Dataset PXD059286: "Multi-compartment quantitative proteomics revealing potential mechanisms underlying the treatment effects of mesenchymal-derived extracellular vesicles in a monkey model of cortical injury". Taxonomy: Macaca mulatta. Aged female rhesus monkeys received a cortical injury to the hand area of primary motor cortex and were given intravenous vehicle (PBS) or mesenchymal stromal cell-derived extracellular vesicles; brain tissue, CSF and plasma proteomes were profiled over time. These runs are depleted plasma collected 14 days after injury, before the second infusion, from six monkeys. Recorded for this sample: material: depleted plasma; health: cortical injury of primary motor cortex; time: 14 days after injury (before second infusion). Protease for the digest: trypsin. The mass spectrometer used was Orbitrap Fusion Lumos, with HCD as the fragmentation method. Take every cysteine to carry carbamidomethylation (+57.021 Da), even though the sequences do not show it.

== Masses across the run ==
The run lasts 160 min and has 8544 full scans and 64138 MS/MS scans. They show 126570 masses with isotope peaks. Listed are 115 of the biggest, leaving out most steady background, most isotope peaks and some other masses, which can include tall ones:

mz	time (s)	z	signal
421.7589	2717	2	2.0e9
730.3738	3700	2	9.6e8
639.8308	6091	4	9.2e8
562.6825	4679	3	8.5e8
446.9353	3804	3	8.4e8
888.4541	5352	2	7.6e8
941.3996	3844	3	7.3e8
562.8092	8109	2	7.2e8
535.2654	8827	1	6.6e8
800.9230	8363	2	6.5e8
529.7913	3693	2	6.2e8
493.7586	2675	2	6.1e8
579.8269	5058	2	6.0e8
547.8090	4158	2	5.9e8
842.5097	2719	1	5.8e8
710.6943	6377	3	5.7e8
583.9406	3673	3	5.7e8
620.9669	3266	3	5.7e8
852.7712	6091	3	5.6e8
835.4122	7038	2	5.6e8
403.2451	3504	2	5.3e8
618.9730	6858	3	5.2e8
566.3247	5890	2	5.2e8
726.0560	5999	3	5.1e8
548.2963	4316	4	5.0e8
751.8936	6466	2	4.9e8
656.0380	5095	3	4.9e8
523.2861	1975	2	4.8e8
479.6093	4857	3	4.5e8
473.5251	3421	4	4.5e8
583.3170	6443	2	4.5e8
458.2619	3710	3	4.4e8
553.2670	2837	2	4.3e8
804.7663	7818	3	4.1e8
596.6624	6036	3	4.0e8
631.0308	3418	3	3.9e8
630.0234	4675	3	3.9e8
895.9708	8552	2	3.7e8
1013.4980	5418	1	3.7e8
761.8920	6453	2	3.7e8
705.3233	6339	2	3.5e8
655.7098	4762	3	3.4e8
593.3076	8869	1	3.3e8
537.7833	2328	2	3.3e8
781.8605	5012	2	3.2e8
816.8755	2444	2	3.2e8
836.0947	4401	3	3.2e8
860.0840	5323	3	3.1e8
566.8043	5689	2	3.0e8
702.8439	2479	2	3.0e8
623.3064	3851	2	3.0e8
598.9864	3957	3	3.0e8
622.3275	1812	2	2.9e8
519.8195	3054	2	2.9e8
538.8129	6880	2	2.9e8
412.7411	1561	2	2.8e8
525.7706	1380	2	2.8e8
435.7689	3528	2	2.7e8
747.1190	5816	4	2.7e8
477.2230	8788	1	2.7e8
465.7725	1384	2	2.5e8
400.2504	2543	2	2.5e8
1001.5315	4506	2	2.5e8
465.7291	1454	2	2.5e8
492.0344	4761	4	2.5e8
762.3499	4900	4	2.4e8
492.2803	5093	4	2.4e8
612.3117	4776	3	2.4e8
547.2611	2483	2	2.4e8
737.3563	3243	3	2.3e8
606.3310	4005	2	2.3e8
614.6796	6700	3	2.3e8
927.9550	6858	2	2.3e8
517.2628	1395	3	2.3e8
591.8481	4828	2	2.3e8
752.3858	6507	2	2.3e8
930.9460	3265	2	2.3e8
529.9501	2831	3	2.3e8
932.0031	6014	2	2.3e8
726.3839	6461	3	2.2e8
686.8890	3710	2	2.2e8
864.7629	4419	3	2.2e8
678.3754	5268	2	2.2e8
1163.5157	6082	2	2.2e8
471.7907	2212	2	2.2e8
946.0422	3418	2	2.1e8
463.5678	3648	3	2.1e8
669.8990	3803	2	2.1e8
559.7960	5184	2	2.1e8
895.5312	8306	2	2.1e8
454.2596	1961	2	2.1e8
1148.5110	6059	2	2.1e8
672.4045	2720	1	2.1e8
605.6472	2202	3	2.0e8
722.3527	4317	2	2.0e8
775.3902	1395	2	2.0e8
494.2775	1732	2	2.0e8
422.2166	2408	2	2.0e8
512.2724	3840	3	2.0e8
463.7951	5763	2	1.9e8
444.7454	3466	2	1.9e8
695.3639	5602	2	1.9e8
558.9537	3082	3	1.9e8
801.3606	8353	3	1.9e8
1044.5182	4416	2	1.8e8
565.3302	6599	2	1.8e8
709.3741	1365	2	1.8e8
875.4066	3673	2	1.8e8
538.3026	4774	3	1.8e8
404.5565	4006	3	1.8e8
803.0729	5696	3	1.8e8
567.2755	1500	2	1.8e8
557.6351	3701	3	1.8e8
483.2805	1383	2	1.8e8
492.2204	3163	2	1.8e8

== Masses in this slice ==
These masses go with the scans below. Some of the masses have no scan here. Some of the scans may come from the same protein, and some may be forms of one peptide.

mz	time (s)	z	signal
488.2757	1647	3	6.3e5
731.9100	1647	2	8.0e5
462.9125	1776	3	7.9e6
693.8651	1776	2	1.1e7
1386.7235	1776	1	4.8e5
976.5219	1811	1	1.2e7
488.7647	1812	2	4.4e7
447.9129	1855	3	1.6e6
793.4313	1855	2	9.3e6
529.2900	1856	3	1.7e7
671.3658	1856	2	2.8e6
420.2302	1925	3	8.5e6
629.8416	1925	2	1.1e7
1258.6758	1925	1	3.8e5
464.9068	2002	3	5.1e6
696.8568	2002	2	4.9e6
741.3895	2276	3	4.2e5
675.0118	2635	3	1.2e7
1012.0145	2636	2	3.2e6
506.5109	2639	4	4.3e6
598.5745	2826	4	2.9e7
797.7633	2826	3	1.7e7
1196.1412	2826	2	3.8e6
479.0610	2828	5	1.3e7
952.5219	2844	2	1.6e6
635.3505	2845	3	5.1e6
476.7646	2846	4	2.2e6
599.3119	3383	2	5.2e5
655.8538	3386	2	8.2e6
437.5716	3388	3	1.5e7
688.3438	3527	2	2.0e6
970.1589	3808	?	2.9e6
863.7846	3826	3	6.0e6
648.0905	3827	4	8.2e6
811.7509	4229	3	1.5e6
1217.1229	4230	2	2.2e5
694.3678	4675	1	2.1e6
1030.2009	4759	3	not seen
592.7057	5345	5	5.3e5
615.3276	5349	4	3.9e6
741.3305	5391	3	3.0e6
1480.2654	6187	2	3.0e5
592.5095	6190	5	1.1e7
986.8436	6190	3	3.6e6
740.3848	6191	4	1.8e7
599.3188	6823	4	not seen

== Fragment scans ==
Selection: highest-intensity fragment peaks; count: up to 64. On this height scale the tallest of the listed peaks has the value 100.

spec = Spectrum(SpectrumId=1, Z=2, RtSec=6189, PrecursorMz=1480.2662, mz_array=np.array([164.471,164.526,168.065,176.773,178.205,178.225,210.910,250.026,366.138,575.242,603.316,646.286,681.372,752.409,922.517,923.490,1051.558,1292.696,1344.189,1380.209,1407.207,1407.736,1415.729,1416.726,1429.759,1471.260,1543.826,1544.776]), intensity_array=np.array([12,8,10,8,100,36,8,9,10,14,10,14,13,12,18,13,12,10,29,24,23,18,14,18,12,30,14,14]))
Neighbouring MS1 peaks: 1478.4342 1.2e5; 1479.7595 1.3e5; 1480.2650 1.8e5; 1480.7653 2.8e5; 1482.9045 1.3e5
Fragment annotation: 681.372: y5; 752.409: y6; 922.517: y8; 1051.558: y9; 1292.696: y11; 1429.759: y12; 1543.826: y13; 1344.189: y23^2+; 603.316: b6; 1415.729: b13; 1471.260: precursor-NH3^2+; 575.242: int PYAQD; 646.286: int PYAQDA; 1416.726: b13 M+1
What it could be:
#1 SLAPYAQDAQEKLNHQLEGLAFQMKK at M+1 [fairly high]
Source protein: Apolipoprotein A-IV (APOA4, F7FQN6)

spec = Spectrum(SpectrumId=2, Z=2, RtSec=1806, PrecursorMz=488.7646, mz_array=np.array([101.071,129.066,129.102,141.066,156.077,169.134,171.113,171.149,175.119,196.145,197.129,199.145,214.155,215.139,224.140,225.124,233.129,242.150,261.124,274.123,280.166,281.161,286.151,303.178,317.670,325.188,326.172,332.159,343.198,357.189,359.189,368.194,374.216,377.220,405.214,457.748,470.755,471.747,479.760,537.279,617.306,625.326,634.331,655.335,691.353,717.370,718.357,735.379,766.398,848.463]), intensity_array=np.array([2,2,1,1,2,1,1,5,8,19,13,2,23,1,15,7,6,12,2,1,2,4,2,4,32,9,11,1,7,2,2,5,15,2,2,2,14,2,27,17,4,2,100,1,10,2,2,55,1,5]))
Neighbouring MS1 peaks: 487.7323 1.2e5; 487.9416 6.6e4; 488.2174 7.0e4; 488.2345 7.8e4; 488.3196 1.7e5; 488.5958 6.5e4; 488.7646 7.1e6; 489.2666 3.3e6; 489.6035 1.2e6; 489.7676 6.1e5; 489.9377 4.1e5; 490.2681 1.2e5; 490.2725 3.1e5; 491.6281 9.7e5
Fragment annotation: 175.119: y1; 303.178: y2; 374.216: y3; 537.279: y4; 634.331: y5; 317.670: y5^2+; 735.379: y6; 368.194: y6^2+; 848.463: y7; 242.150: b2; 343.198: b3; 286.151: y2-NH3; 357.189: y3-NH3; 617.306: y5-NH3; 717.370: y6-H2O; 718.357: y6-NH3; 359.189: y6-H2O^2+; 224.140: b2-H2O; 225.124: b2-NH3; 325.188: b3-H2O; 326.172: b3-NH3; 101.071: a1; 214.155: a2; 479.760: precursor-H2O^2+; 197.129: int LT-H2O; 215.139: int LT; 233.129: int PY-CO; 261.124: int PY; 332.159: int PYA
What it could be:
#1 QLTPYAQR [high]
Source protein: Apolipoprotein A-IV (APOA4, F7FQN6)

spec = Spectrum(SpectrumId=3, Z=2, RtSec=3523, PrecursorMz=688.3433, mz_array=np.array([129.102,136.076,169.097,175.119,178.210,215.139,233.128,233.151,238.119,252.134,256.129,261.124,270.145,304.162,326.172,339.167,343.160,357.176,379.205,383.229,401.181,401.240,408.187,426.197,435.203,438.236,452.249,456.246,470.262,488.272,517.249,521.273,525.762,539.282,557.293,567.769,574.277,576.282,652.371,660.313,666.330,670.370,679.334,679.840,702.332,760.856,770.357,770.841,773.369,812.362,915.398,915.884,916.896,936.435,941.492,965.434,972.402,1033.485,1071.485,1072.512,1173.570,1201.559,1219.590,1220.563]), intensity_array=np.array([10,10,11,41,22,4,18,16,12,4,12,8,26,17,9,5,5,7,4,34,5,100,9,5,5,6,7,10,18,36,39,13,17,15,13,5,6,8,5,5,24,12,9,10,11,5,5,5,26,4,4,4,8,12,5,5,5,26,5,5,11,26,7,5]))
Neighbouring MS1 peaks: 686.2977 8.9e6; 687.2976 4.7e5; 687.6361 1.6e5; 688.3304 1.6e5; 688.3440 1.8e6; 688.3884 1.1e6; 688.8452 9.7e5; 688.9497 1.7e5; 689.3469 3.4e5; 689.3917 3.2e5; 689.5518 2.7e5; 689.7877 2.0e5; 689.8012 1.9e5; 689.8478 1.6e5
Fragment annotation: no ion series assigned
What it could be: no reliable match

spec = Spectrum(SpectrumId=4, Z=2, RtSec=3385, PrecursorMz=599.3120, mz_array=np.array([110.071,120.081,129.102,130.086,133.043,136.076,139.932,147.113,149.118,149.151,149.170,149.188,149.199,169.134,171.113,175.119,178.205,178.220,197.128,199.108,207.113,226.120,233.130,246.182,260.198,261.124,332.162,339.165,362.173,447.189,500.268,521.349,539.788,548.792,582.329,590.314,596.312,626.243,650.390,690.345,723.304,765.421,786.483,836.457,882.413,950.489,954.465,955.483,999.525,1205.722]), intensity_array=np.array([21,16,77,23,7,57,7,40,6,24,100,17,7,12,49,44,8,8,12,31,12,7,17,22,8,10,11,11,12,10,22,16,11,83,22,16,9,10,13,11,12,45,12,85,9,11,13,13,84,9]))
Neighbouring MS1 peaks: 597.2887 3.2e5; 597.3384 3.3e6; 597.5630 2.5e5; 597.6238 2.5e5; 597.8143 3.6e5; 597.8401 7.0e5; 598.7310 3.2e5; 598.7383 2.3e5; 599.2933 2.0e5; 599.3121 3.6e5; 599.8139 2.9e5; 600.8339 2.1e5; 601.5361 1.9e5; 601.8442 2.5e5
Fragment annotation: 147.113: y1; 246.182: y2; 521.349: y4; 650.390: y5; 765.421: y6; 836.457: y7; 999.525: y8; 500.268: y8^2+; 548.792: y9^2+; 199.108: b2; 362.173: b3; 129.102: y1-H2O; 130.086: y1-NH3; 539.788: y9-H2O^2+; 171.113: a2; 590.314: precursor-H2O^2+; 233.130: int PY-CO; 261.124: int PY; 332.162: int PYA; 447.189: int PYAD; 723.304: int PYADEF; 120.081: immonium F; 136.076: immonium Y
What it could be:
#1 TPYADEFKVK [high]
Source protein: Apolipoprotein A-IV (APOA4, F7FQN6)

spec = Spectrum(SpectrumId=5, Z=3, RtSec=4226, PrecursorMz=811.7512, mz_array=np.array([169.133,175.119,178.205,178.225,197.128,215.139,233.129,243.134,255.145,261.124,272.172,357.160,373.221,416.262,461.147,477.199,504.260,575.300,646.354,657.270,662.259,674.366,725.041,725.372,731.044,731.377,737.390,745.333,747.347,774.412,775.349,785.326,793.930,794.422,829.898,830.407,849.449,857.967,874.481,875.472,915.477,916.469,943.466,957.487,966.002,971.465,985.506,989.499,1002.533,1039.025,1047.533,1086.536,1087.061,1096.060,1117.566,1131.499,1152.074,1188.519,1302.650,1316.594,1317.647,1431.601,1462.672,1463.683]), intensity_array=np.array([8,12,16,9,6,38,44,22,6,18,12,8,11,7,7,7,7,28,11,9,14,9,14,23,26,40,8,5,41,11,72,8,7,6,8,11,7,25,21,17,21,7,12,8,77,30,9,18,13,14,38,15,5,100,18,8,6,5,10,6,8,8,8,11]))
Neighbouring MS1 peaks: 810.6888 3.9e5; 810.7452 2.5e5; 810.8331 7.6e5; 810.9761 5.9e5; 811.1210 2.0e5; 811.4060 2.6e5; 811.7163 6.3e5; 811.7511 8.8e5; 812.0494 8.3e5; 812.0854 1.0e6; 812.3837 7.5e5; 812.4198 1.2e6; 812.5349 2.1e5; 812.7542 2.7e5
Fragment annotation: 175.119: y1; 416.262: y3; 646.354: y5; 774.412: y6; 989.499: y8; 737.390: y12^2+; 793.930: y13^2+; 857.967: y14^2+; 915.477: y15^2+; 966.002: y16^2+; 1047.533: y17^2+; 1096.060: y18^2+; 731.044: y18^3+; 243.134: b2; 849.449: y14-NH3^2+; 957.487: y16-NH3^2+; 1039.025: y17-NH3^2+; 1087.061: y18-H2O^2+; 1152.074: y19-NH3^2+; 215.139: a2; 233.129: int PY-CO; 261.124: int PY; 477.199: int PYTD; 731.377: y18^3+ M+1
What it could be:
#1 LEPYTDQLRTQVNTQTEQLR [high]
Source protein: Apolipoprotein A-IV (APOA4, F7FQN6)
Probably mixed in: REECSIPVCGQDQVTVAMTPR, 3+, precursor 811.72. Ions: 272.172: y2; 373.221: y3; 504.260: y4; 575.300: y5; 662.259: b5; 674.366: y6; 874.481: y8; 971.465: b8; 1117.566: y10; 1131.499: b9; 1188.519: b10; 1302.650: y12; 1431.601: b12; 1462.672: y13

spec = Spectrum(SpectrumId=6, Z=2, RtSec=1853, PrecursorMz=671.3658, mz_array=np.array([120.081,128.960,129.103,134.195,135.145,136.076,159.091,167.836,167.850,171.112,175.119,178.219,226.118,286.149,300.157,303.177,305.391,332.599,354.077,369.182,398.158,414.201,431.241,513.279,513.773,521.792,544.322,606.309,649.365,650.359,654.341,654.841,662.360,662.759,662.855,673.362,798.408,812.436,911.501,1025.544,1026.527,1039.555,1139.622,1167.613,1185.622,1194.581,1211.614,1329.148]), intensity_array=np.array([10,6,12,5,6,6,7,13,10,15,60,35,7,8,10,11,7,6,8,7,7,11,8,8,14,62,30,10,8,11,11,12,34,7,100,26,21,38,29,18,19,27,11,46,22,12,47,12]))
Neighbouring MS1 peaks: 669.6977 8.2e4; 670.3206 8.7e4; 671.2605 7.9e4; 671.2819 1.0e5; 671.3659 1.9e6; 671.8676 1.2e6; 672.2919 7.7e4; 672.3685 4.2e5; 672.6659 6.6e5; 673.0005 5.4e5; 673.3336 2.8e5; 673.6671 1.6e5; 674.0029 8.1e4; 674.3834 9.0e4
Fragment annotation: 175.119: y1; 303.177: y2; 431.241: y3; 544.322: y4; 673.362: y5; 521.792: y8^2+; 171.112: b2; 300.157: b3; 414.201: b4; 798.408: b7; 911.501: b8; 1039.555: b9; 1167.613: b10; 286.149: y2-NH3; 812.436: y6-NH3; 1025.544: y8-NH3; 513.279: y8-NH3^2+; 1211.614: y10-NH3; 606.309: y10-NH3^2+; 1139.622: a10; 662.360: precursor-H2O^2+; 662.855: precursor-NH3^2+
What it could be:
#1 IGENVRELQQR [high]
Source protein: Apolipoprotein A-IV (APOA4, F7FQN6)

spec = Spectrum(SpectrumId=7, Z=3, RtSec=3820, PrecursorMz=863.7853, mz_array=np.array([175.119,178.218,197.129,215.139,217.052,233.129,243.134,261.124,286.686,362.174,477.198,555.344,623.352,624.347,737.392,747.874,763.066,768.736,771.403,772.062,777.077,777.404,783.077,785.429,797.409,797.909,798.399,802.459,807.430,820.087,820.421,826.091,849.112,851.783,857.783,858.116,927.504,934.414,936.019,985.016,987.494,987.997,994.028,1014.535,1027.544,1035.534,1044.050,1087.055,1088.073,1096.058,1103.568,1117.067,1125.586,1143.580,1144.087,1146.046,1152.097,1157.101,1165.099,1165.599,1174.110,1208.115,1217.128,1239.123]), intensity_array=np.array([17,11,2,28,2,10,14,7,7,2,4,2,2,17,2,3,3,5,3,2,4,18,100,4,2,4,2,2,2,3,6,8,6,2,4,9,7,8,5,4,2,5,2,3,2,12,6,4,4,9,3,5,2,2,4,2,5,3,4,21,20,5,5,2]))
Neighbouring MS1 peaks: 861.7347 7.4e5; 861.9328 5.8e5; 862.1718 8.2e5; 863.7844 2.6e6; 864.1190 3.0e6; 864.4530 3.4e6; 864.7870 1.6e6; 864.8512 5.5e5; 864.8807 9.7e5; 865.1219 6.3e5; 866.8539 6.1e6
Against scan 5, this peptide measures about 156.10 Da heavier. The peaks in common include that scan's b2 and y1. Moved by the same mass, divided by the ion's charge: scan 5's y5 to 802.459 (y6 here), y14^2+ to 936.019 (y15^2+ here), y16^2+ to 1044.050 (y17^2+ here), y17^2+ to 1125.586 (y18^2+ here), y18^2+ to 1174.110 (y19^2+ here).
Fragment annotation: 175.119: y1; 286.686: y4^2+; 802.459: y6; 737.392: y12^2+; 936.019: y15^2+; 1044.050: y17^2+; 1125.586: y18^2+; 1174.110: y19^2+; 783.077: y19^3+; 826.091: y20^3+; 243.134: b2; 1208.115: b20^2+; 555.344: y4-NH3; 785.429: y6-NH3; 1014.535: y8-NH3; 927.504: y15-NH3^2+; 985.016: y16-NH3^2+; 1035.534: y17-NH3^2+; 1117.067: y18-NH3^2+; 1165.099: y19-H2O^2+; 1165.599: y19-NH3^2+; 215.139: a2; 857.783: precursor-H2O^3+; 858.116: precursor-NH3^3+; 362.174: int PYT; 477.198: int PYTD
What it could be:
#1 LEPYTDQLRTQVNTQTEQLRR [fairly high]
Source protein: Apolipoprotein A-IV (APOA4, F7FQN6)

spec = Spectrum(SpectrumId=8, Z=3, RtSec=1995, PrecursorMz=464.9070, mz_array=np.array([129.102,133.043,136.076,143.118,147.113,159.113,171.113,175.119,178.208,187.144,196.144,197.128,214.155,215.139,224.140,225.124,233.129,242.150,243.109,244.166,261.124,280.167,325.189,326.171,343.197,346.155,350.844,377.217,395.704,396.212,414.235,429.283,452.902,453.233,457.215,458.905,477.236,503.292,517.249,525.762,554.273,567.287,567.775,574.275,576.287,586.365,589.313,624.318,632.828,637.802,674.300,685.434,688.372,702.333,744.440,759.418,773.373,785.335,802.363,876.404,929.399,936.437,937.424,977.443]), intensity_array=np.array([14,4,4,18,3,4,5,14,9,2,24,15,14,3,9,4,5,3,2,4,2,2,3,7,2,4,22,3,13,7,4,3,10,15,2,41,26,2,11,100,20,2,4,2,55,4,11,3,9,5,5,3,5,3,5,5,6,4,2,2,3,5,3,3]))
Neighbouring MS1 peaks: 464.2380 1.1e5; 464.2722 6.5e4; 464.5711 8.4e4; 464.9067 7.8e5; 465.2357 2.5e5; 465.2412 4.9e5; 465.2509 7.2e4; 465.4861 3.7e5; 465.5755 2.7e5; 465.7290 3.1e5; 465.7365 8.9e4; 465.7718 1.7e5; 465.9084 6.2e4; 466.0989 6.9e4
Compared with scan 2, this peptide measures about 416.18 Da heavier. Shared peaks include scan 2's b2, b3 and y1. Shifted by that mass, divided by the ion's charge: that scan's y5^2+ to 525.762 (y8^2+ here), y6^2+ to 576.287 (y9^2+ here).
Fragment annotation: 175.119: y1; 395.704: y6^2+; 477.236: y7^2+; 525.762: y8^2+; 350.844: y8^3+; 576.287: y9^2+; 632.828: y10^2+; 242.150: b2; 343.197: b3; 574.275: y4-NH3; 702.333: y5-NH3; 773.373: y6-NH3; 936.437: y7-NH3; 517.249: y8-NH3^2+; 567.775: y9-NH3^2+; 624.318: y10-NH3^2+; 224.140: b2-H2O; 225.124: b2-NH3; 325.189: b3-H2O; 326.171: b3-NH3; 214.155: a2; 458.905: precursor-H2O^3+; 187.144: int LT-CO; 197.128: int LT-H2O; 215.139: int LT; 233.129: int PY-CO; 261.124: int PY; 136.076: immonium Y
What it could be:
#1 QLTPYAQRMER [high]
Source protein: Apolipoprotein A-IV (APOA4, F7FQN6)

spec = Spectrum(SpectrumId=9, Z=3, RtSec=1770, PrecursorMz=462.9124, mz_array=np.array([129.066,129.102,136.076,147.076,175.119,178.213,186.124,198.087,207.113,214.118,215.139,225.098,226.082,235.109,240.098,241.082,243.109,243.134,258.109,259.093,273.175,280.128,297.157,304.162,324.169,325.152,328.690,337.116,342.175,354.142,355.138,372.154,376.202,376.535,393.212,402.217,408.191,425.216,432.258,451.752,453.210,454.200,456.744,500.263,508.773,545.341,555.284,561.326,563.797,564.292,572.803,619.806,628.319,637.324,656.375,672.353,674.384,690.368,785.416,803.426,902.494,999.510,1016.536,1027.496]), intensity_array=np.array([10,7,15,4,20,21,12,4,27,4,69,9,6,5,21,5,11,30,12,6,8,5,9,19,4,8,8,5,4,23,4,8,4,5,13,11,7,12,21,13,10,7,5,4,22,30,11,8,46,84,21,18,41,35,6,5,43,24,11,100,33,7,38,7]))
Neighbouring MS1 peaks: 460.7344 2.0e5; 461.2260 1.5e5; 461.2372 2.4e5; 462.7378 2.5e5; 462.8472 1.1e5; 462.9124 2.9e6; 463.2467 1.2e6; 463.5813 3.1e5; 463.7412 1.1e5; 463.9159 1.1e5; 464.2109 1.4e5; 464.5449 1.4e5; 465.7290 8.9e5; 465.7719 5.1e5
Fragment annotation: 175.119: y1; 304.162: y2; 432.258: y3; 545.341: y4; 273.175: y4^2+; 674.384: y5; 803.426: y6; 402.217: y6^2+; 902.494: y7; 451.752: y7^2+; 1016.536: y8; 508.773: y8^2+; 572.803: y9^2+; 637.324: y10^2+; 425.216: y10^3+; 243.134: b2; 656.375: y5-H2O; 328.690: y5-H2O^2+; 785.416: y6-H2O; 393.212: y6-H2O^2+; 999.510: y8-NH3; 500.263: y8-NH3^2+; 563.797: y9-H2O^2+; 564.292: y9-NH3^2+; 628.319: y10-H2O^2+; 215.139: a2; 186.124: int NV-CO; 214.118: int NV; 240.098: int EQ-H2O; 241.082: int EE-H2O; 243.109: int QN; 258.109: int EQ; 259.093: int EE; 342.175: int QNV; 354.142: int EQN-H2O; 372.154: int EQN
What it could be:
#1 IEQNVEELKER [high]
Source protein: Apolipoprotein A-IV (APOA4, F7FQN6)

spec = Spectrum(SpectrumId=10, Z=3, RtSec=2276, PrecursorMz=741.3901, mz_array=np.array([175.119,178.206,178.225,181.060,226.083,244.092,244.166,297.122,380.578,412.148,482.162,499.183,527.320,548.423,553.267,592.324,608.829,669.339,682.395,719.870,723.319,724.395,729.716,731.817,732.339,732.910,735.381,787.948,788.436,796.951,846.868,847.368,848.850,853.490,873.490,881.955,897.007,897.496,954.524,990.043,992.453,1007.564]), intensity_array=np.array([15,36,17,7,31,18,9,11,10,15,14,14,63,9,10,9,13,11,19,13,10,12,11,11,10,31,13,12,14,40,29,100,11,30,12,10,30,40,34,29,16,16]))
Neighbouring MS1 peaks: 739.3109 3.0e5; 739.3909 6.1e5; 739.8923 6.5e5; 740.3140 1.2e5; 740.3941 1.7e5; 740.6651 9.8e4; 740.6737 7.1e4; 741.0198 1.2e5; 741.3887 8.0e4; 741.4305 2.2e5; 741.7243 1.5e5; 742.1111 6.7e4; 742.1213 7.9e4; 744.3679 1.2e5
Fragment annotation: 1007.564: y9; 682.395: y12^2+; 732.910: y13^2+; 796.951: y14^2+; 853.490: y15^2+; 897.007: y16^2+; 954.524: y17^2+; 990.043: y18^2+; 244.092: b2; 724.395: y13-NH3^2+; 787.948: y14-H2O^2+; 788.436: y14-NH3^2+; 226.083: b2-H2O; 297.122: b3-H2O; 412.148: b4-H2O; 499.183: b5-H2O; 735.381: precursor-H2O^3+
What it could be:
#1 ENADSLQTSLRPHADQLKAK [fairly high]
Source protein: Apolipoprotein A-IV (APOA4, F7FQN6)

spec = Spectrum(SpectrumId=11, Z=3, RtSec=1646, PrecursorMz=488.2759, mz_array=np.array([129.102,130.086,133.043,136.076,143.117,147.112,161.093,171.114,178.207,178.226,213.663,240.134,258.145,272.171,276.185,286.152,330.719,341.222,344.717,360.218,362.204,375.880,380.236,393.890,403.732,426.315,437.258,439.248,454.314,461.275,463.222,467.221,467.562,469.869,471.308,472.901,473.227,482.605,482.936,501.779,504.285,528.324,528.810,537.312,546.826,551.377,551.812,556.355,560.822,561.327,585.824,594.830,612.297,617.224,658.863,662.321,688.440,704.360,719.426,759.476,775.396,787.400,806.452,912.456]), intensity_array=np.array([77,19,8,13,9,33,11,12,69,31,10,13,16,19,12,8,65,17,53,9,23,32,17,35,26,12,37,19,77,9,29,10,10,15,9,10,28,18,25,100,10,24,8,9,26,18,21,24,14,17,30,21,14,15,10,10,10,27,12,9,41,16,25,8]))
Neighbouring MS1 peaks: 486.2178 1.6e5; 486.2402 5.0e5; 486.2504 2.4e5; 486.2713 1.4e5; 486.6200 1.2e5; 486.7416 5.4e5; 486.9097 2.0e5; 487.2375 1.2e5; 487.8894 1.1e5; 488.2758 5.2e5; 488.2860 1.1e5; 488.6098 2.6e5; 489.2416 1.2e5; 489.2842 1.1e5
Fragment annotation: 147.112: y1; 362.204: y3; 461.275: y4; 704.360: y6; 775.396: y7; 912.456: y8; 454.314: b4; 276.185: b5^2+; 344.717: b6^2+; 380.236: b7^2+; 437.258: b8^2+; 501.779: b9^2+; 594.830: b11^2+; 658.863: b12^2+; 129.102: y1-H2O; 130.086: y1-NH3; 258.145: y2-NH3; 585.824: b11-H2O^2+; 482.605: precursor-NH3^3+; 482.936: precursor-NH3^3+ M+1
What it could be:
#1 ARLLPHANEVSQK [high]
Source protein: Apolipoprotein A-IV (APOA4, F7FQN6)

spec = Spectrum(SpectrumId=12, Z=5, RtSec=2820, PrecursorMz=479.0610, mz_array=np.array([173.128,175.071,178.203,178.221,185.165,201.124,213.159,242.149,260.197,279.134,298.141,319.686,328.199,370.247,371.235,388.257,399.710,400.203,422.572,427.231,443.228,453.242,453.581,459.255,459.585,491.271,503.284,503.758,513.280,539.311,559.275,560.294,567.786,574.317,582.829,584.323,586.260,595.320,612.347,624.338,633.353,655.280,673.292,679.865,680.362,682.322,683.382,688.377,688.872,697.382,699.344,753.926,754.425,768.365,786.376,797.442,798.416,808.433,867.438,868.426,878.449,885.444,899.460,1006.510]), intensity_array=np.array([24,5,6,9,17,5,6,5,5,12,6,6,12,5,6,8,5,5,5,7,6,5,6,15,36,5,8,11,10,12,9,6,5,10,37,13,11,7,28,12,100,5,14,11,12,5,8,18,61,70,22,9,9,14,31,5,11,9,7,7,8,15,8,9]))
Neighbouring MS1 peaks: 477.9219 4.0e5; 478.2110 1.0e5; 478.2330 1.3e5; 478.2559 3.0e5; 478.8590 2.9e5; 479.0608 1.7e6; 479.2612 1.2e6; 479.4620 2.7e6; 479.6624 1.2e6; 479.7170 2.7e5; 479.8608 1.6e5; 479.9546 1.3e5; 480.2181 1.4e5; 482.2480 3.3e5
Fragment annotation: 260.197: y2; 388.257: y3; 503.284: y4; 574.317: y5; 808.433: y7; 539.311: y9^2+; 582.829: y10^2+; 633.353: y11^2+; 422.572: y11^3+; 697.382: y12^2+; 753.926: y13^2+; 797.442: y14^2+; 213.159: b2; 612.347: b5; 683.382: b6; 798.416: b7; 399.710: b7^2+; 885.444: b8; 443.228: b8^2+; 370.247: y3-H2O; 688.377: y12-H2O^2+; 688.872: y12-NH3^2+; 595.320: b5-NH3; 867.438: b8-H2O; 868.426: b8-NH3; 185.165: a2; 173.128: int SL-CO; 201.124: int SL; 242.149: int LQ; 513.280: int LREN; 754.425: y13^2+ M+1
What it could be:
#1 VLRENADSLQTSLRPHADQLK [high]
Source protein: Apolipoprotein A-IV (APOA4, F7FQN6)

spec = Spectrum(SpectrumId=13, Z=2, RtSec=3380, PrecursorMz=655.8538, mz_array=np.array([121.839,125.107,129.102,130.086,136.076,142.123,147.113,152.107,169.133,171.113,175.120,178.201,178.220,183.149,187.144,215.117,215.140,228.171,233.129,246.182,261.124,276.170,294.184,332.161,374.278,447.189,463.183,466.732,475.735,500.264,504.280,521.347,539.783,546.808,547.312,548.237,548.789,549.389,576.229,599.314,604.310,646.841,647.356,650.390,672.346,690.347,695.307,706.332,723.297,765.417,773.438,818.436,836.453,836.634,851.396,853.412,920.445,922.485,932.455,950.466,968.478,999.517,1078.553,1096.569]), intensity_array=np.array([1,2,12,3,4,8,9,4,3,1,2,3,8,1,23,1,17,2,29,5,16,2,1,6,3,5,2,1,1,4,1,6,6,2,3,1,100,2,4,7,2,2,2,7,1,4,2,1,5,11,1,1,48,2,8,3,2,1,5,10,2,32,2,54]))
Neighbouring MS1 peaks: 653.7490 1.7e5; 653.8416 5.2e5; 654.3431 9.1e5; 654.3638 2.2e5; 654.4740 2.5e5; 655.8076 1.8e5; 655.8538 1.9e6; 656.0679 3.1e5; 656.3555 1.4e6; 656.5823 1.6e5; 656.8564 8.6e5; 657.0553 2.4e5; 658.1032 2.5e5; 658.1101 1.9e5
Relative to scan 4, this peptide measures about 113.08 Da heavier. Shared peaks include scan 4's y2, y4, y5, y6, y7, y8, y8^2+ and y9^2+.
Fragment annotation: 147.113: y1; 246.182: y2; 374.278: y3; 521.347: y4; 650.390: y5; 765.417: y6; 836.453: y7; 999.517: y8; 500.264: y8^2+; 1096.569: y9; 548.789: y9^2+; 599.314: y10^2+; 215.140: b2; 129.102: y1-H2O; 130.086: y1-NH3; 228.171: y2-H2O; 818.436: y7-H2O; 1078.553: y9-H2O; 539.783: y9-H2O^2+; 294.184: b3-H2O; 187.144: a2; 233.129: int PY-CO; 261.124: int PY; 276.170: int FK; 332.161: int PYA; 447.189: int PYAD; 463.183: int ADEF; 504.280: int EFKV; 576.229: int PYADE; 723.297: int PYADEF; 136.076: immonium Y
What it could be:
#1 LTPYADEFKVK [high]
Source protein: Apolipoprotein A-IV (APOA4, F7FQN6)

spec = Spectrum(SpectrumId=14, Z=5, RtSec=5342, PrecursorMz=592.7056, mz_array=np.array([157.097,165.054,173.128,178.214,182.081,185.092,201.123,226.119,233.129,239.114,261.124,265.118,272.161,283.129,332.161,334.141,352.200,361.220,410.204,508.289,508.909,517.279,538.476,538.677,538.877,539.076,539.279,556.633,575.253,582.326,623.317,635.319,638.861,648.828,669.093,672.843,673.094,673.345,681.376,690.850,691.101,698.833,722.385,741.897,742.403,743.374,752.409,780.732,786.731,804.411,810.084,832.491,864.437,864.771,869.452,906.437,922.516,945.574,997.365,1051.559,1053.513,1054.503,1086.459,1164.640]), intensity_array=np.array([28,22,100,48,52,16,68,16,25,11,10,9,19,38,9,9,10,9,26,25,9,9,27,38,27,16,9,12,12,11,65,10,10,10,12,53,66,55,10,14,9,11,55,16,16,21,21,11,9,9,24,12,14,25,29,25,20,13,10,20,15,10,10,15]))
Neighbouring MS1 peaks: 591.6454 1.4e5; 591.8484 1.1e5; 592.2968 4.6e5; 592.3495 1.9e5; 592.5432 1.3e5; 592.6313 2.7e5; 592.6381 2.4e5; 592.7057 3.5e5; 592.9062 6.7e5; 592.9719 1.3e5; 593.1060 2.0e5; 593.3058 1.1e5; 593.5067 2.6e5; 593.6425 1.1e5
Fragment annotation: 681.376: y5; 752.409: y6; 922.516: y8; 1051.559: y9; 1164.640: y10; 810.084: y21^3+; 864.437: y22^3+; 538.476: y23^5+; 201.123: b2; 272.161: b3; 517.279: y4-NH3; 173.128: a2; 332.161: int APY; 538.677: y23^5+ M+1; 538.877: y23^5+ M+2; 539.076: y23^5+ M+3; 864.771: y22^3+ M+1
What it could be:
#1 SLAPYAQDAQEKLN(+0.98)HQLEGLAFQMKK [low]
#2 SLAPYAQ(+0.98)DAQEKLNHQLEGLAFQMKK [very low]
#3 SLAPYAQDAQ(+0.98)EKLNHQLEGLAFQMKK [very low]
#4 SLAPYAQDAQEKLNHQ(+0.98)LEGLAFQMKK [very low]
Too few site-determining ions to place the modification firmly.
Source protein: Apolipoprotein A-IV (APOA4, F7FQN6)

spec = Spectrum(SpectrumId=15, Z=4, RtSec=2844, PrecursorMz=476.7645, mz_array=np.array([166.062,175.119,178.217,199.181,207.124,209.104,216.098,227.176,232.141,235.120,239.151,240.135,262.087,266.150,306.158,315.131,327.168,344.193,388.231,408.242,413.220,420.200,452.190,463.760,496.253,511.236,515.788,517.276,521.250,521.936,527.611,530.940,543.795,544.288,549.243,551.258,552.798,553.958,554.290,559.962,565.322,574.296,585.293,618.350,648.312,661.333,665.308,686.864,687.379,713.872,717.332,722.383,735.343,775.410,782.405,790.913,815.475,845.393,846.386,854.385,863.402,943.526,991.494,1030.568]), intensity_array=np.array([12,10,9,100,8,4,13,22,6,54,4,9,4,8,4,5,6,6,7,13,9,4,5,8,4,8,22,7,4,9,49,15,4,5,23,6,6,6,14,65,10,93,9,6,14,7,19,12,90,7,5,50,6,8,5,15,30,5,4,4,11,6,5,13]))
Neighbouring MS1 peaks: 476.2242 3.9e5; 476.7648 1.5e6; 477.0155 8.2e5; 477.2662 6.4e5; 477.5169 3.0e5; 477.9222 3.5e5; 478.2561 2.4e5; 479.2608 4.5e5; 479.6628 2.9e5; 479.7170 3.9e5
Fragment annotation: 175.119: y1; 388.231: y3; 517.276: y4; 574.296: y5; 687.379: y6; 344.193: y6^2+; 815.475: y7; 408.242: y7^2+; 943.526: y8; 1030.568: y9; 515.788: y9^2+; 565.322: y10^2+; 686.864: y12^2+; 722.383: y13^2+; 790.913: y14^2+; 527.611: y14^3+; 559.962: y15^3+; 227.176: b2; 775.410: b7; 544.288: b15^3+; 463.760: y8-NH3^2+; 713.872: y13-NH3^2+; 782.405: y14-NH3^2+; 199.181: a2; 207.124: int PH-CO; 209.104: int HA; 216.098: int SQ; 235.120: int PH; 306.158: int PHA; 315.131: int ANE; 420.200: int PHAN; 452.190: int HANE; 549.243: int PHANE; 648.312: int PHANEV
What it could be:
#1 LLPHANEVSQKIGENVR [high]
Source protein: Apolipoprotein A-IV (APOA4, F7FQN6)

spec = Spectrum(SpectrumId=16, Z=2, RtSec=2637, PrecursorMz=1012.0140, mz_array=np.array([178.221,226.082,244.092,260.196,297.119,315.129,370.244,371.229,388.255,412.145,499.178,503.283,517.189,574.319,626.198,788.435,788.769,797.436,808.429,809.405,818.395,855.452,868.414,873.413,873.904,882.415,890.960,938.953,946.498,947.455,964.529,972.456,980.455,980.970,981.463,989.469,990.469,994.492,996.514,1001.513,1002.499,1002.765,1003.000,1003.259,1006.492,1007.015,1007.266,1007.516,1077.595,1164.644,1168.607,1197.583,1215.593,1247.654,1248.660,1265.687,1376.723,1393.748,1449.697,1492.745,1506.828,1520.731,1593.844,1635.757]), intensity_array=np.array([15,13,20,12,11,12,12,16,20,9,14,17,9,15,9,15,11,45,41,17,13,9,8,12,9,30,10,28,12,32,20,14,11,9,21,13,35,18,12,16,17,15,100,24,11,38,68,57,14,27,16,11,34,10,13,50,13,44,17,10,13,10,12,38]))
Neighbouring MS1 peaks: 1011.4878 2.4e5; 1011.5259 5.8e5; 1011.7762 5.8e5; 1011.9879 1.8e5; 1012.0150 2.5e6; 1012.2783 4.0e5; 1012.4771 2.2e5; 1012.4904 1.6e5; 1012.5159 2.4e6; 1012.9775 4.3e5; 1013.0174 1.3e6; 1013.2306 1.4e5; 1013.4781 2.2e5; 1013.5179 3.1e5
Relative to scan 10, this peptide measures about 199.14 Da lighter. The peaks in common include that scan's b2. Moved by the same mass, divided by the ion's charge: scan 10's y9 to 808.429 (y7 here), y16^2+ to 797.436 (y14^2+ here).
Fragment annotation: 260.196: y2; 388.255: y3; 503.283: y4; 574.319: y5; 808.429: y7; 964.529: y8; 1164.644: y10; 1265.687: y11; 1393.748: y12; 1506.828: y13; 1593.844: y14; 797.436: y14^2+; 244.092: b2; 315.129: b3; 517.189: b5; 1215.593: b11; 1449.697: b13; 1520.731: b14; 1635.757: b15; 818.395: b15^2+; 882.415: b16^2+; 938.953: b17^2+; 370.244: y3-H2O; 371.229: y3-NH3; 1248.660: y11-NH3; 1376.723: y12-NH3; 788.435: y14-H2O^2+; 226.082: b2-H2O; 297.119: b3-H2O; 412.145: b4-H2O; 499.178: b5-H2O; 1197.583: b11-H2O; 873.413: b16-H2O^2+; 873.904: b16-NH3^2+; 1492.745: a14; 1003.000: precursor-H2O^2+
What it could be:
#1 ENADSLQTSLRPHADQLK [high]
Source protein: Apolipoprotein A-IV (APOA4, F7FQN6)

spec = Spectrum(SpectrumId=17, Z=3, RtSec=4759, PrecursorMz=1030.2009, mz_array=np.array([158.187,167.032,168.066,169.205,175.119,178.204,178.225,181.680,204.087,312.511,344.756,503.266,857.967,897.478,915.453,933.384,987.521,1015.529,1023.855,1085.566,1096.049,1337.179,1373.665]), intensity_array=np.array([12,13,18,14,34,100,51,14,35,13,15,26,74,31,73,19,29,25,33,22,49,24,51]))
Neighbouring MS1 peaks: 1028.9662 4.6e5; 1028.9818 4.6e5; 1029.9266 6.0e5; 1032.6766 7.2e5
Fragment annotation: 175.119: y1; 857.967: y14^2+; 1096.049: y18^2+; 897.478: b7; 1373.665: b11; 1023.855: precursor-H2O^3+
What it could be:
#1 ELQQRLEPYTDQLRTQVNTQTEQLR at M+1 [low]
Source protein: Apolipoprotein A-IV (APOA4, F7FQN6), if the peptide is right

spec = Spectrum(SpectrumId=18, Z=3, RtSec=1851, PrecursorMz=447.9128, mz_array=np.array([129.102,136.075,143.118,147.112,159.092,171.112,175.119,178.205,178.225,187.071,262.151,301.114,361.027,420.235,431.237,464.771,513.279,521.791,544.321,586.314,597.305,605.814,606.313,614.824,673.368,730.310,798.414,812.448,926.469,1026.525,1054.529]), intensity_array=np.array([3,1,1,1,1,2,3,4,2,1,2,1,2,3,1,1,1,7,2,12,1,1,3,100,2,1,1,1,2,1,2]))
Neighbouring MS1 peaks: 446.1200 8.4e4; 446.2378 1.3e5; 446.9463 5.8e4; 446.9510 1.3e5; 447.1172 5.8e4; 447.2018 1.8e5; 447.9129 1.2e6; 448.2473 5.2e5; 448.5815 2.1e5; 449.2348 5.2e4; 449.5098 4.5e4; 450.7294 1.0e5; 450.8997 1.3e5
Same neutral mass as scan 6, in a different charge state and at about the same time. The peaks in common include scan 6's b2, b7, y1, y3, y4, y5 and y8^2+.
Fragment annotation: 175.119: y1; 431.237: y3; 544.321: y4; 673.368: y5; 464.771: y7^2+; 521.791: y8^2+; 586.314: y9^2+; 614.824: y10^2+; 171.112: b2; 798.414: b7; 812.448: y6-NH3; 513.279: y8-NH3^2+; 605.814: y10-H2O^2+; 606.313: y10-NH3^2+; 143.118: a2; 187.071: int GE; 301.114: int GEN
What it could be:
#1 IGENVRELQQR [high]
Source protein: Apolipoprotein A-IV (APOA4, F7FQN6)

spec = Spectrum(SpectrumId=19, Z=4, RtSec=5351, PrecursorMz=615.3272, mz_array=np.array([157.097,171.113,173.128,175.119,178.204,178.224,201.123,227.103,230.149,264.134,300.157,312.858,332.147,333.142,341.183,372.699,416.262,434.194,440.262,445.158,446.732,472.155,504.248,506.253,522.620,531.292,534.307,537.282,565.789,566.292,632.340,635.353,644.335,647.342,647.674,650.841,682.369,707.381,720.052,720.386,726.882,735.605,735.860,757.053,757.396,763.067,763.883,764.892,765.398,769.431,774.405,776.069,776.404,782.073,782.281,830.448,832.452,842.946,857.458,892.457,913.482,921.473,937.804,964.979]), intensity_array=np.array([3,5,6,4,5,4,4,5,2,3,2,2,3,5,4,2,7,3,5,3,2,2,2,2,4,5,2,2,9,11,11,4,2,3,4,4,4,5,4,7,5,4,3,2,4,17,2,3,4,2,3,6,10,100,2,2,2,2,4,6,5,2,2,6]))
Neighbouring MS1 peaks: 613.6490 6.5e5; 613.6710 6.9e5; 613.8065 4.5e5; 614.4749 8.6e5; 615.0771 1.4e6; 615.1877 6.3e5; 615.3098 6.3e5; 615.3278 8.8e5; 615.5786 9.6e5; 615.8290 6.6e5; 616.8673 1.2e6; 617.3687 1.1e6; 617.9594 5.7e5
Fragment annotation: 175.119: y1; 416.262: y3; 531.292: y4; 632.340: y5; 892.457: y7; 446.732: y7^2+; 830.448: y13^2+; 720.052: y17^3+; 763.067: y18^3+; 782.073: y19^3+; 171.113: b2; 300.157: b3; 522.620: b13^3+; 913.482: b15^2+; 764.892: y12-H2O^2+; 765.398: y12-NH3^2+; 227.103: int EP; 720.386: y17^3+ M+1
What it could be:
#1 IGENVRELQQRLEPYTDQLR at M+1 [fairly high]
Source protein: Apolipoprotein A-IV (APOA4, F7FQN6)

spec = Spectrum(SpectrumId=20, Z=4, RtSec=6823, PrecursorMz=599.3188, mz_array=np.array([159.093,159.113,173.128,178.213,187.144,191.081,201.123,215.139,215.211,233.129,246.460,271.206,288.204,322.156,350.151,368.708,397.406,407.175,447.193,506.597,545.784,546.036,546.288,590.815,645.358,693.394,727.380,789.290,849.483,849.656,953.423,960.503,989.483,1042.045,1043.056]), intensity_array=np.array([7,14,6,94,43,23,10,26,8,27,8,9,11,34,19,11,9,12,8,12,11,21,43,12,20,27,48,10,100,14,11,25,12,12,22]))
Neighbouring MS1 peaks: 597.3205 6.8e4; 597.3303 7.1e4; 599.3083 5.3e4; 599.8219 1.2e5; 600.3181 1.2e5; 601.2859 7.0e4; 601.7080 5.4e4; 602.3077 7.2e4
Fragment annotation: 288.204: y2; 645.358: y5; 989.483: y8; 960.503: y16^2+; 1042.045: y17^2+; 727.380: y18^3+; 545.784: y18^4+; 215.139: b2; 546.288: b5; 187.144: a2; 546.036: y18^4+ M+1
What it could be:
#1 LTPYADEFKVKIDQTVEELR [fairly high]
Source protein: Apolipoprotein A-IV (APOA4, F7FQN6)

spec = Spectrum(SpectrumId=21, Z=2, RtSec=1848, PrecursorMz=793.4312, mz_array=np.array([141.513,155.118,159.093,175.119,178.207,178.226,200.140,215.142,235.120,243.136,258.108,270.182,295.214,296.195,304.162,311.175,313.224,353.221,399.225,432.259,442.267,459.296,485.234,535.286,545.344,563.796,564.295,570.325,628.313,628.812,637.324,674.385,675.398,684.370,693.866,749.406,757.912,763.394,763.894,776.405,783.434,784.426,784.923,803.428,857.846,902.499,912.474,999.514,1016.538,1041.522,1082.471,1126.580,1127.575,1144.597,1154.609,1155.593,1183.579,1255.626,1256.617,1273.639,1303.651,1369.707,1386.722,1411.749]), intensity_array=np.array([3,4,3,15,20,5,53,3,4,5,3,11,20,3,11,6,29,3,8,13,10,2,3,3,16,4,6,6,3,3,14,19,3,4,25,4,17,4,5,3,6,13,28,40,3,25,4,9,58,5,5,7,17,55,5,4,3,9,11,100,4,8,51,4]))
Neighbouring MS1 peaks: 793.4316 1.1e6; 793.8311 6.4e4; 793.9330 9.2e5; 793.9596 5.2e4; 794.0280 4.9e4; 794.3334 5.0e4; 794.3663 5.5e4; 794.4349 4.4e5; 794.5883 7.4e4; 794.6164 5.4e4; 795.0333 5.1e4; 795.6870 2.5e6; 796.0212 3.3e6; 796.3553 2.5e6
Against scan 9, this peptide measures about 199.13 Da heavier. Recurring here: that scan's y2, y3, y4, y5, y6, y7, y8 and y10^2+. Shifted by that mass: that scan's b2 to 442.267 (b4 here).
Fragment annotation: 175.119: y1; 304.162: y2; 432.259: y3; 545.344: y4; 674.385: y5; 803.428: y6; 902.499: y7; 1016.538: y8; 1144.597: y9; 1273.639: y10; 637.324: y10^2+; 1386.722: y11; 693.866: y11^2+; 757.912: y12^2+; 200.140: b2; 313.224: b3; 442.267: b4; 570.325: b5; 684.370: b6; 783.434: b7; 912.474: b8; 1041.522: b9; 1154.609: b10; 1411.749: b12; 999.514: y8-NH3; 1126.580: y9-H2O; 1127.575: y9-NH3; 563.796: y9-H2O^2+; 564.295: y9-NH3^2+; 1255.626: y10-H2O; 1256.617: y10-NH3; 628.313: y10-H2O^2+; 628.812: y10-NH3^2+; 1369.707: y11-NH3; 749.406: y12-NH3^2+; 295.214: b3-H2O; 296.195: b3-NH3; 784.426: precursor-H2O^2+; 784.923: precursor-NH3^2+; 215.142: int IE-CO; 243.136: int IE; 258.108: int EQ; 485.234: int IEQN
What it could be:
#1 AKIEQNVEELKER [high]
Source protein: Apolipoprotein A-IV (APOA4, F7FQN6)

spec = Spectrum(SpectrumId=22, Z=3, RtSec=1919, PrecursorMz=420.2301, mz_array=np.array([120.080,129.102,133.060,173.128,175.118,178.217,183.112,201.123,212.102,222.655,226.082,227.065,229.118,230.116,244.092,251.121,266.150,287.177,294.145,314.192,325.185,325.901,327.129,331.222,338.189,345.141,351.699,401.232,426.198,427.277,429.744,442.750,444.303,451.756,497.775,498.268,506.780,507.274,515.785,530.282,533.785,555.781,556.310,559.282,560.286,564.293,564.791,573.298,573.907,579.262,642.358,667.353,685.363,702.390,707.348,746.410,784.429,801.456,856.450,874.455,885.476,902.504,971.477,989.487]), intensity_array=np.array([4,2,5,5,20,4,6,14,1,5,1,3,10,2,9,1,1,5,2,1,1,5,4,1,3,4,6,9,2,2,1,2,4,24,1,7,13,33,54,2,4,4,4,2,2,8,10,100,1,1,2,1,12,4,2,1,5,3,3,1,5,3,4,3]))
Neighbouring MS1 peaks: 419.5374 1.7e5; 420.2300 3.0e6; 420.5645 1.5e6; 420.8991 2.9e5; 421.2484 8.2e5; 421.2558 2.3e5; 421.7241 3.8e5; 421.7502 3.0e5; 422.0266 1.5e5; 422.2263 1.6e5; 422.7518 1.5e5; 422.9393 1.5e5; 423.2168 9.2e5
Fragment annotation: 175.118: y1; 331.222: y2; 444.303: y3; 222.655: y3^2+; 287.177: y4^2+; 702.390: y5; 351.699: y5^2+; 801.456: y6; 401.232: y6^2+; 902.504: y7; 451.756: y7^2+; 515.785: y8^2+; 573.298: y9^2+; 229.118: b2; 314.192: y2-NH3; 427.277: y3-NH3; 685.363: y5-NH3; 784.429: y6-NH3; 885.476: y7-NH3; 442.750: y7-H2O^2+; 506.780: y8-H2O^2+; 507.274: y8-NH3^2+; 564.293: y9-H2O^2+; 564.791: y9-NH3^2+; 533.785: b9-H2O^2+; 201.123: a2; 212.102: int QT-H2O; 230.116: int QT; 244.092: int DQ; 327.129: int DQT-H2O; 345.141: int DQT
What it could be:
#1 IDQTVEELRR [high]
Source protein: Apolipoprotein A-IV (APOA4, F7FQN6)

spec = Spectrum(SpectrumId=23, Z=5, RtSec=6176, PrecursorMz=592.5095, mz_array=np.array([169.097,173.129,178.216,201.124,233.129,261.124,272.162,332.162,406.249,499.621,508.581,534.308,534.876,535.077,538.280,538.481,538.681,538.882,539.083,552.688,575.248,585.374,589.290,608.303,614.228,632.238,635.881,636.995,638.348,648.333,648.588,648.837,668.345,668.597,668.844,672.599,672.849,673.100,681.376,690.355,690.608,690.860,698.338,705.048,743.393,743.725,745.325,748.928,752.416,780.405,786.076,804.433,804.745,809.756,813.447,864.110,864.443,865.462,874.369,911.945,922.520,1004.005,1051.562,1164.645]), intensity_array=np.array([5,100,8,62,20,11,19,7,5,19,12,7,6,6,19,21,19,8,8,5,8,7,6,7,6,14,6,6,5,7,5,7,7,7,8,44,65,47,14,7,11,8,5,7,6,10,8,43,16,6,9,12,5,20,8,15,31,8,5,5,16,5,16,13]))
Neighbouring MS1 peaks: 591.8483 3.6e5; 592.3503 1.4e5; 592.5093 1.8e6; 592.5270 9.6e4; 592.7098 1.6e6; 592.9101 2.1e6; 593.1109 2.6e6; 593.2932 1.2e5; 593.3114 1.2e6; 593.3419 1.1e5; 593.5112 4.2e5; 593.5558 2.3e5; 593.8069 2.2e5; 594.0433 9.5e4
Fragment annotation: 406.249: y3; 534.308: y4; 681.376: y5; 752.416: y6; 922.520: y8; 1051.562: y9; 1164.645: y10; 705.048: y18^3+; 743.393: y19^3+; 786.076: y20^3+; 809.756: y21^3+; 864.110: y22^3+; 538.280: y23^5+; 201.124: b2; 272.162: b3; 638.348: y11-NH3^2+; 173.129: a2; 332.162: int APY; 575.248: int PYAQD; 538.481: y23^5+ M+1; 538.681: y23^5+ M+2; 538.882: y23^5+ M+3; 743.725: y19^3+ M+1; 864.443: y22^3+ M+1
What it could be:
#1 SLAPYAQDAQEKLNHQLEGLAFQMKK [high]
Source protein: Apolipoprotein A-IV (APOA4, F7FQN6)

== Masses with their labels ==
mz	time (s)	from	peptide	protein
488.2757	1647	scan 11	ARLLPHANEVSQK	APOA4
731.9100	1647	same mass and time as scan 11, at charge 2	ARLLPHANEVSQK	APOA4
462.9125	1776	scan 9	IEQNVEELKER	APOA4
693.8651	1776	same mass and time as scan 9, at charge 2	IEQNVEELKER	APOA4
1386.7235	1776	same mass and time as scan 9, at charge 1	IEQNVEELKER	APOA4
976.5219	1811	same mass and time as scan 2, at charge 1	QLTPYAQR	APOA4
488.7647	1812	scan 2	QLTPYAQR	APOA4
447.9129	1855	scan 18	IGENVRELQQR	APOA4
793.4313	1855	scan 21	AKIEQNVEELKER	APOA4
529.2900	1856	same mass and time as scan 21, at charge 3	AKIEQNVEELKER	APOA4
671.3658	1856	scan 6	IGENVRELQQR	APOA4
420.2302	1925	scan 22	IDQTVEELRR	APOA4
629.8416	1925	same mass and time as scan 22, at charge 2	IDQTVEELRR	APOA4
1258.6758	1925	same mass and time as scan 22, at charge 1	IDQTVEELRR	APOA4
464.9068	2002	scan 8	QLTPYAQRMER	APOA4
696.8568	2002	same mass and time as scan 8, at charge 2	QLTPYAQRMER	APOA4
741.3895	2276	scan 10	ENADSLQTSLRPHADQLKAK	APOA4
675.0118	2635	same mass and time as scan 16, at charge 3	ENADSLQTSLRPHADQLK	APOA4
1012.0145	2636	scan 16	ENADSLQTSLRPHADQLK	APOA4
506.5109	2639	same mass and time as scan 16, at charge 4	ENADSLQTSLRPHADQLK	APOA4
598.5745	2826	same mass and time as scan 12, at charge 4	VLRENADSLQTSLRPHADQLK	APOA4
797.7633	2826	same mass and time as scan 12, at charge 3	VLRENADSLQTSLRPHADQLK	APOA4
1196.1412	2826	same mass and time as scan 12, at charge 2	VLRENADSLQTSLRPHADQLK	APOA4
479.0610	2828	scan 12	VLRENADSLQTSLRPHADQLK	APOA4
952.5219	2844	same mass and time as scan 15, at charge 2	LLPHANEVSQKIGENVR	APOA4
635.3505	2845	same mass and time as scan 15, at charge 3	LLPHANEVSQKIGENVR	APOA4
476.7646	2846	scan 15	LLPHANEVSQKIGENVR	APOA4
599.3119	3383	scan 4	TPYADEFKVK	APOA4
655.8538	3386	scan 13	LTPYADEFKVK	APOA4
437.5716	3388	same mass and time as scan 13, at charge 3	LTPYADEFKVK	APOA4
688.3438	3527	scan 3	unassigned	-
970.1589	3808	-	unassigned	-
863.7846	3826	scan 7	LEPYTDQLRTQVNTQTEQLRR	APOA4
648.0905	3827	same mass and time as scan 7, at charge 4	LEPYTDQLRTQVNTQTEQLRR	APOA4
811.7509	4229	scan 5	LEPYTDQLRTQVNTQTEQLR	APOA4
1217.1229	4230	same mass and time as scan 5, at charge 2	LEPYTDQLRTQVNTQTEQLR	APOA4
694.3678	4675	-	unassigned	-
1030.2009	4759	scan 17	ELQQRLEPYTDQLRTQVNTQTEQLR at M+1 (uncertain)	APOA4, if the peptide is right
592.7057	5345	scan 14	SLAPYAQDAQEKLN(+0.98)HQLEGLAFQMKK (site uncertain)	APOA4
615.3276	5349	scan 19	IGENVRELQQRLEPYTDQLR at M+1	APOA4
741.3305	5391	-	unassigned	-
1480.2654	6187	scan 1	SLAPYAQDAQEKLNHQLEGLAFQMKK at M+1	APOA4
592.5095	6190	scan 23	SLAPYAQDAQEKLNHQLEGLAFQMKK	APOA4
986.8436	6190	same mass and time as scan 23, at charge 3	SLAPYAQDAQEKLNHQLEGLAFQMKK	APOA4
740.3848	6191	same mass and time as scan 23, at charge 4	SLAPYAQDAQEKLNHQLEGLAFQMKK	APOA4
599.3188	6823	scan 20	LTPYADEFKVKIDQTVEELR	APOA4

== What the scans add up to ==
- Scans 1, 2, 4, 5, 6, 7, 8, 9, 10, 11, 12, 13, 14, 15, 16, 18, 19, 20, 21, 22 and 23: 18 peptides of Apolipoprotein A-IV (APOA4, F7FQN6). These scans cover residues 111-247 of its 441 residues. Scan 17 may belong here too.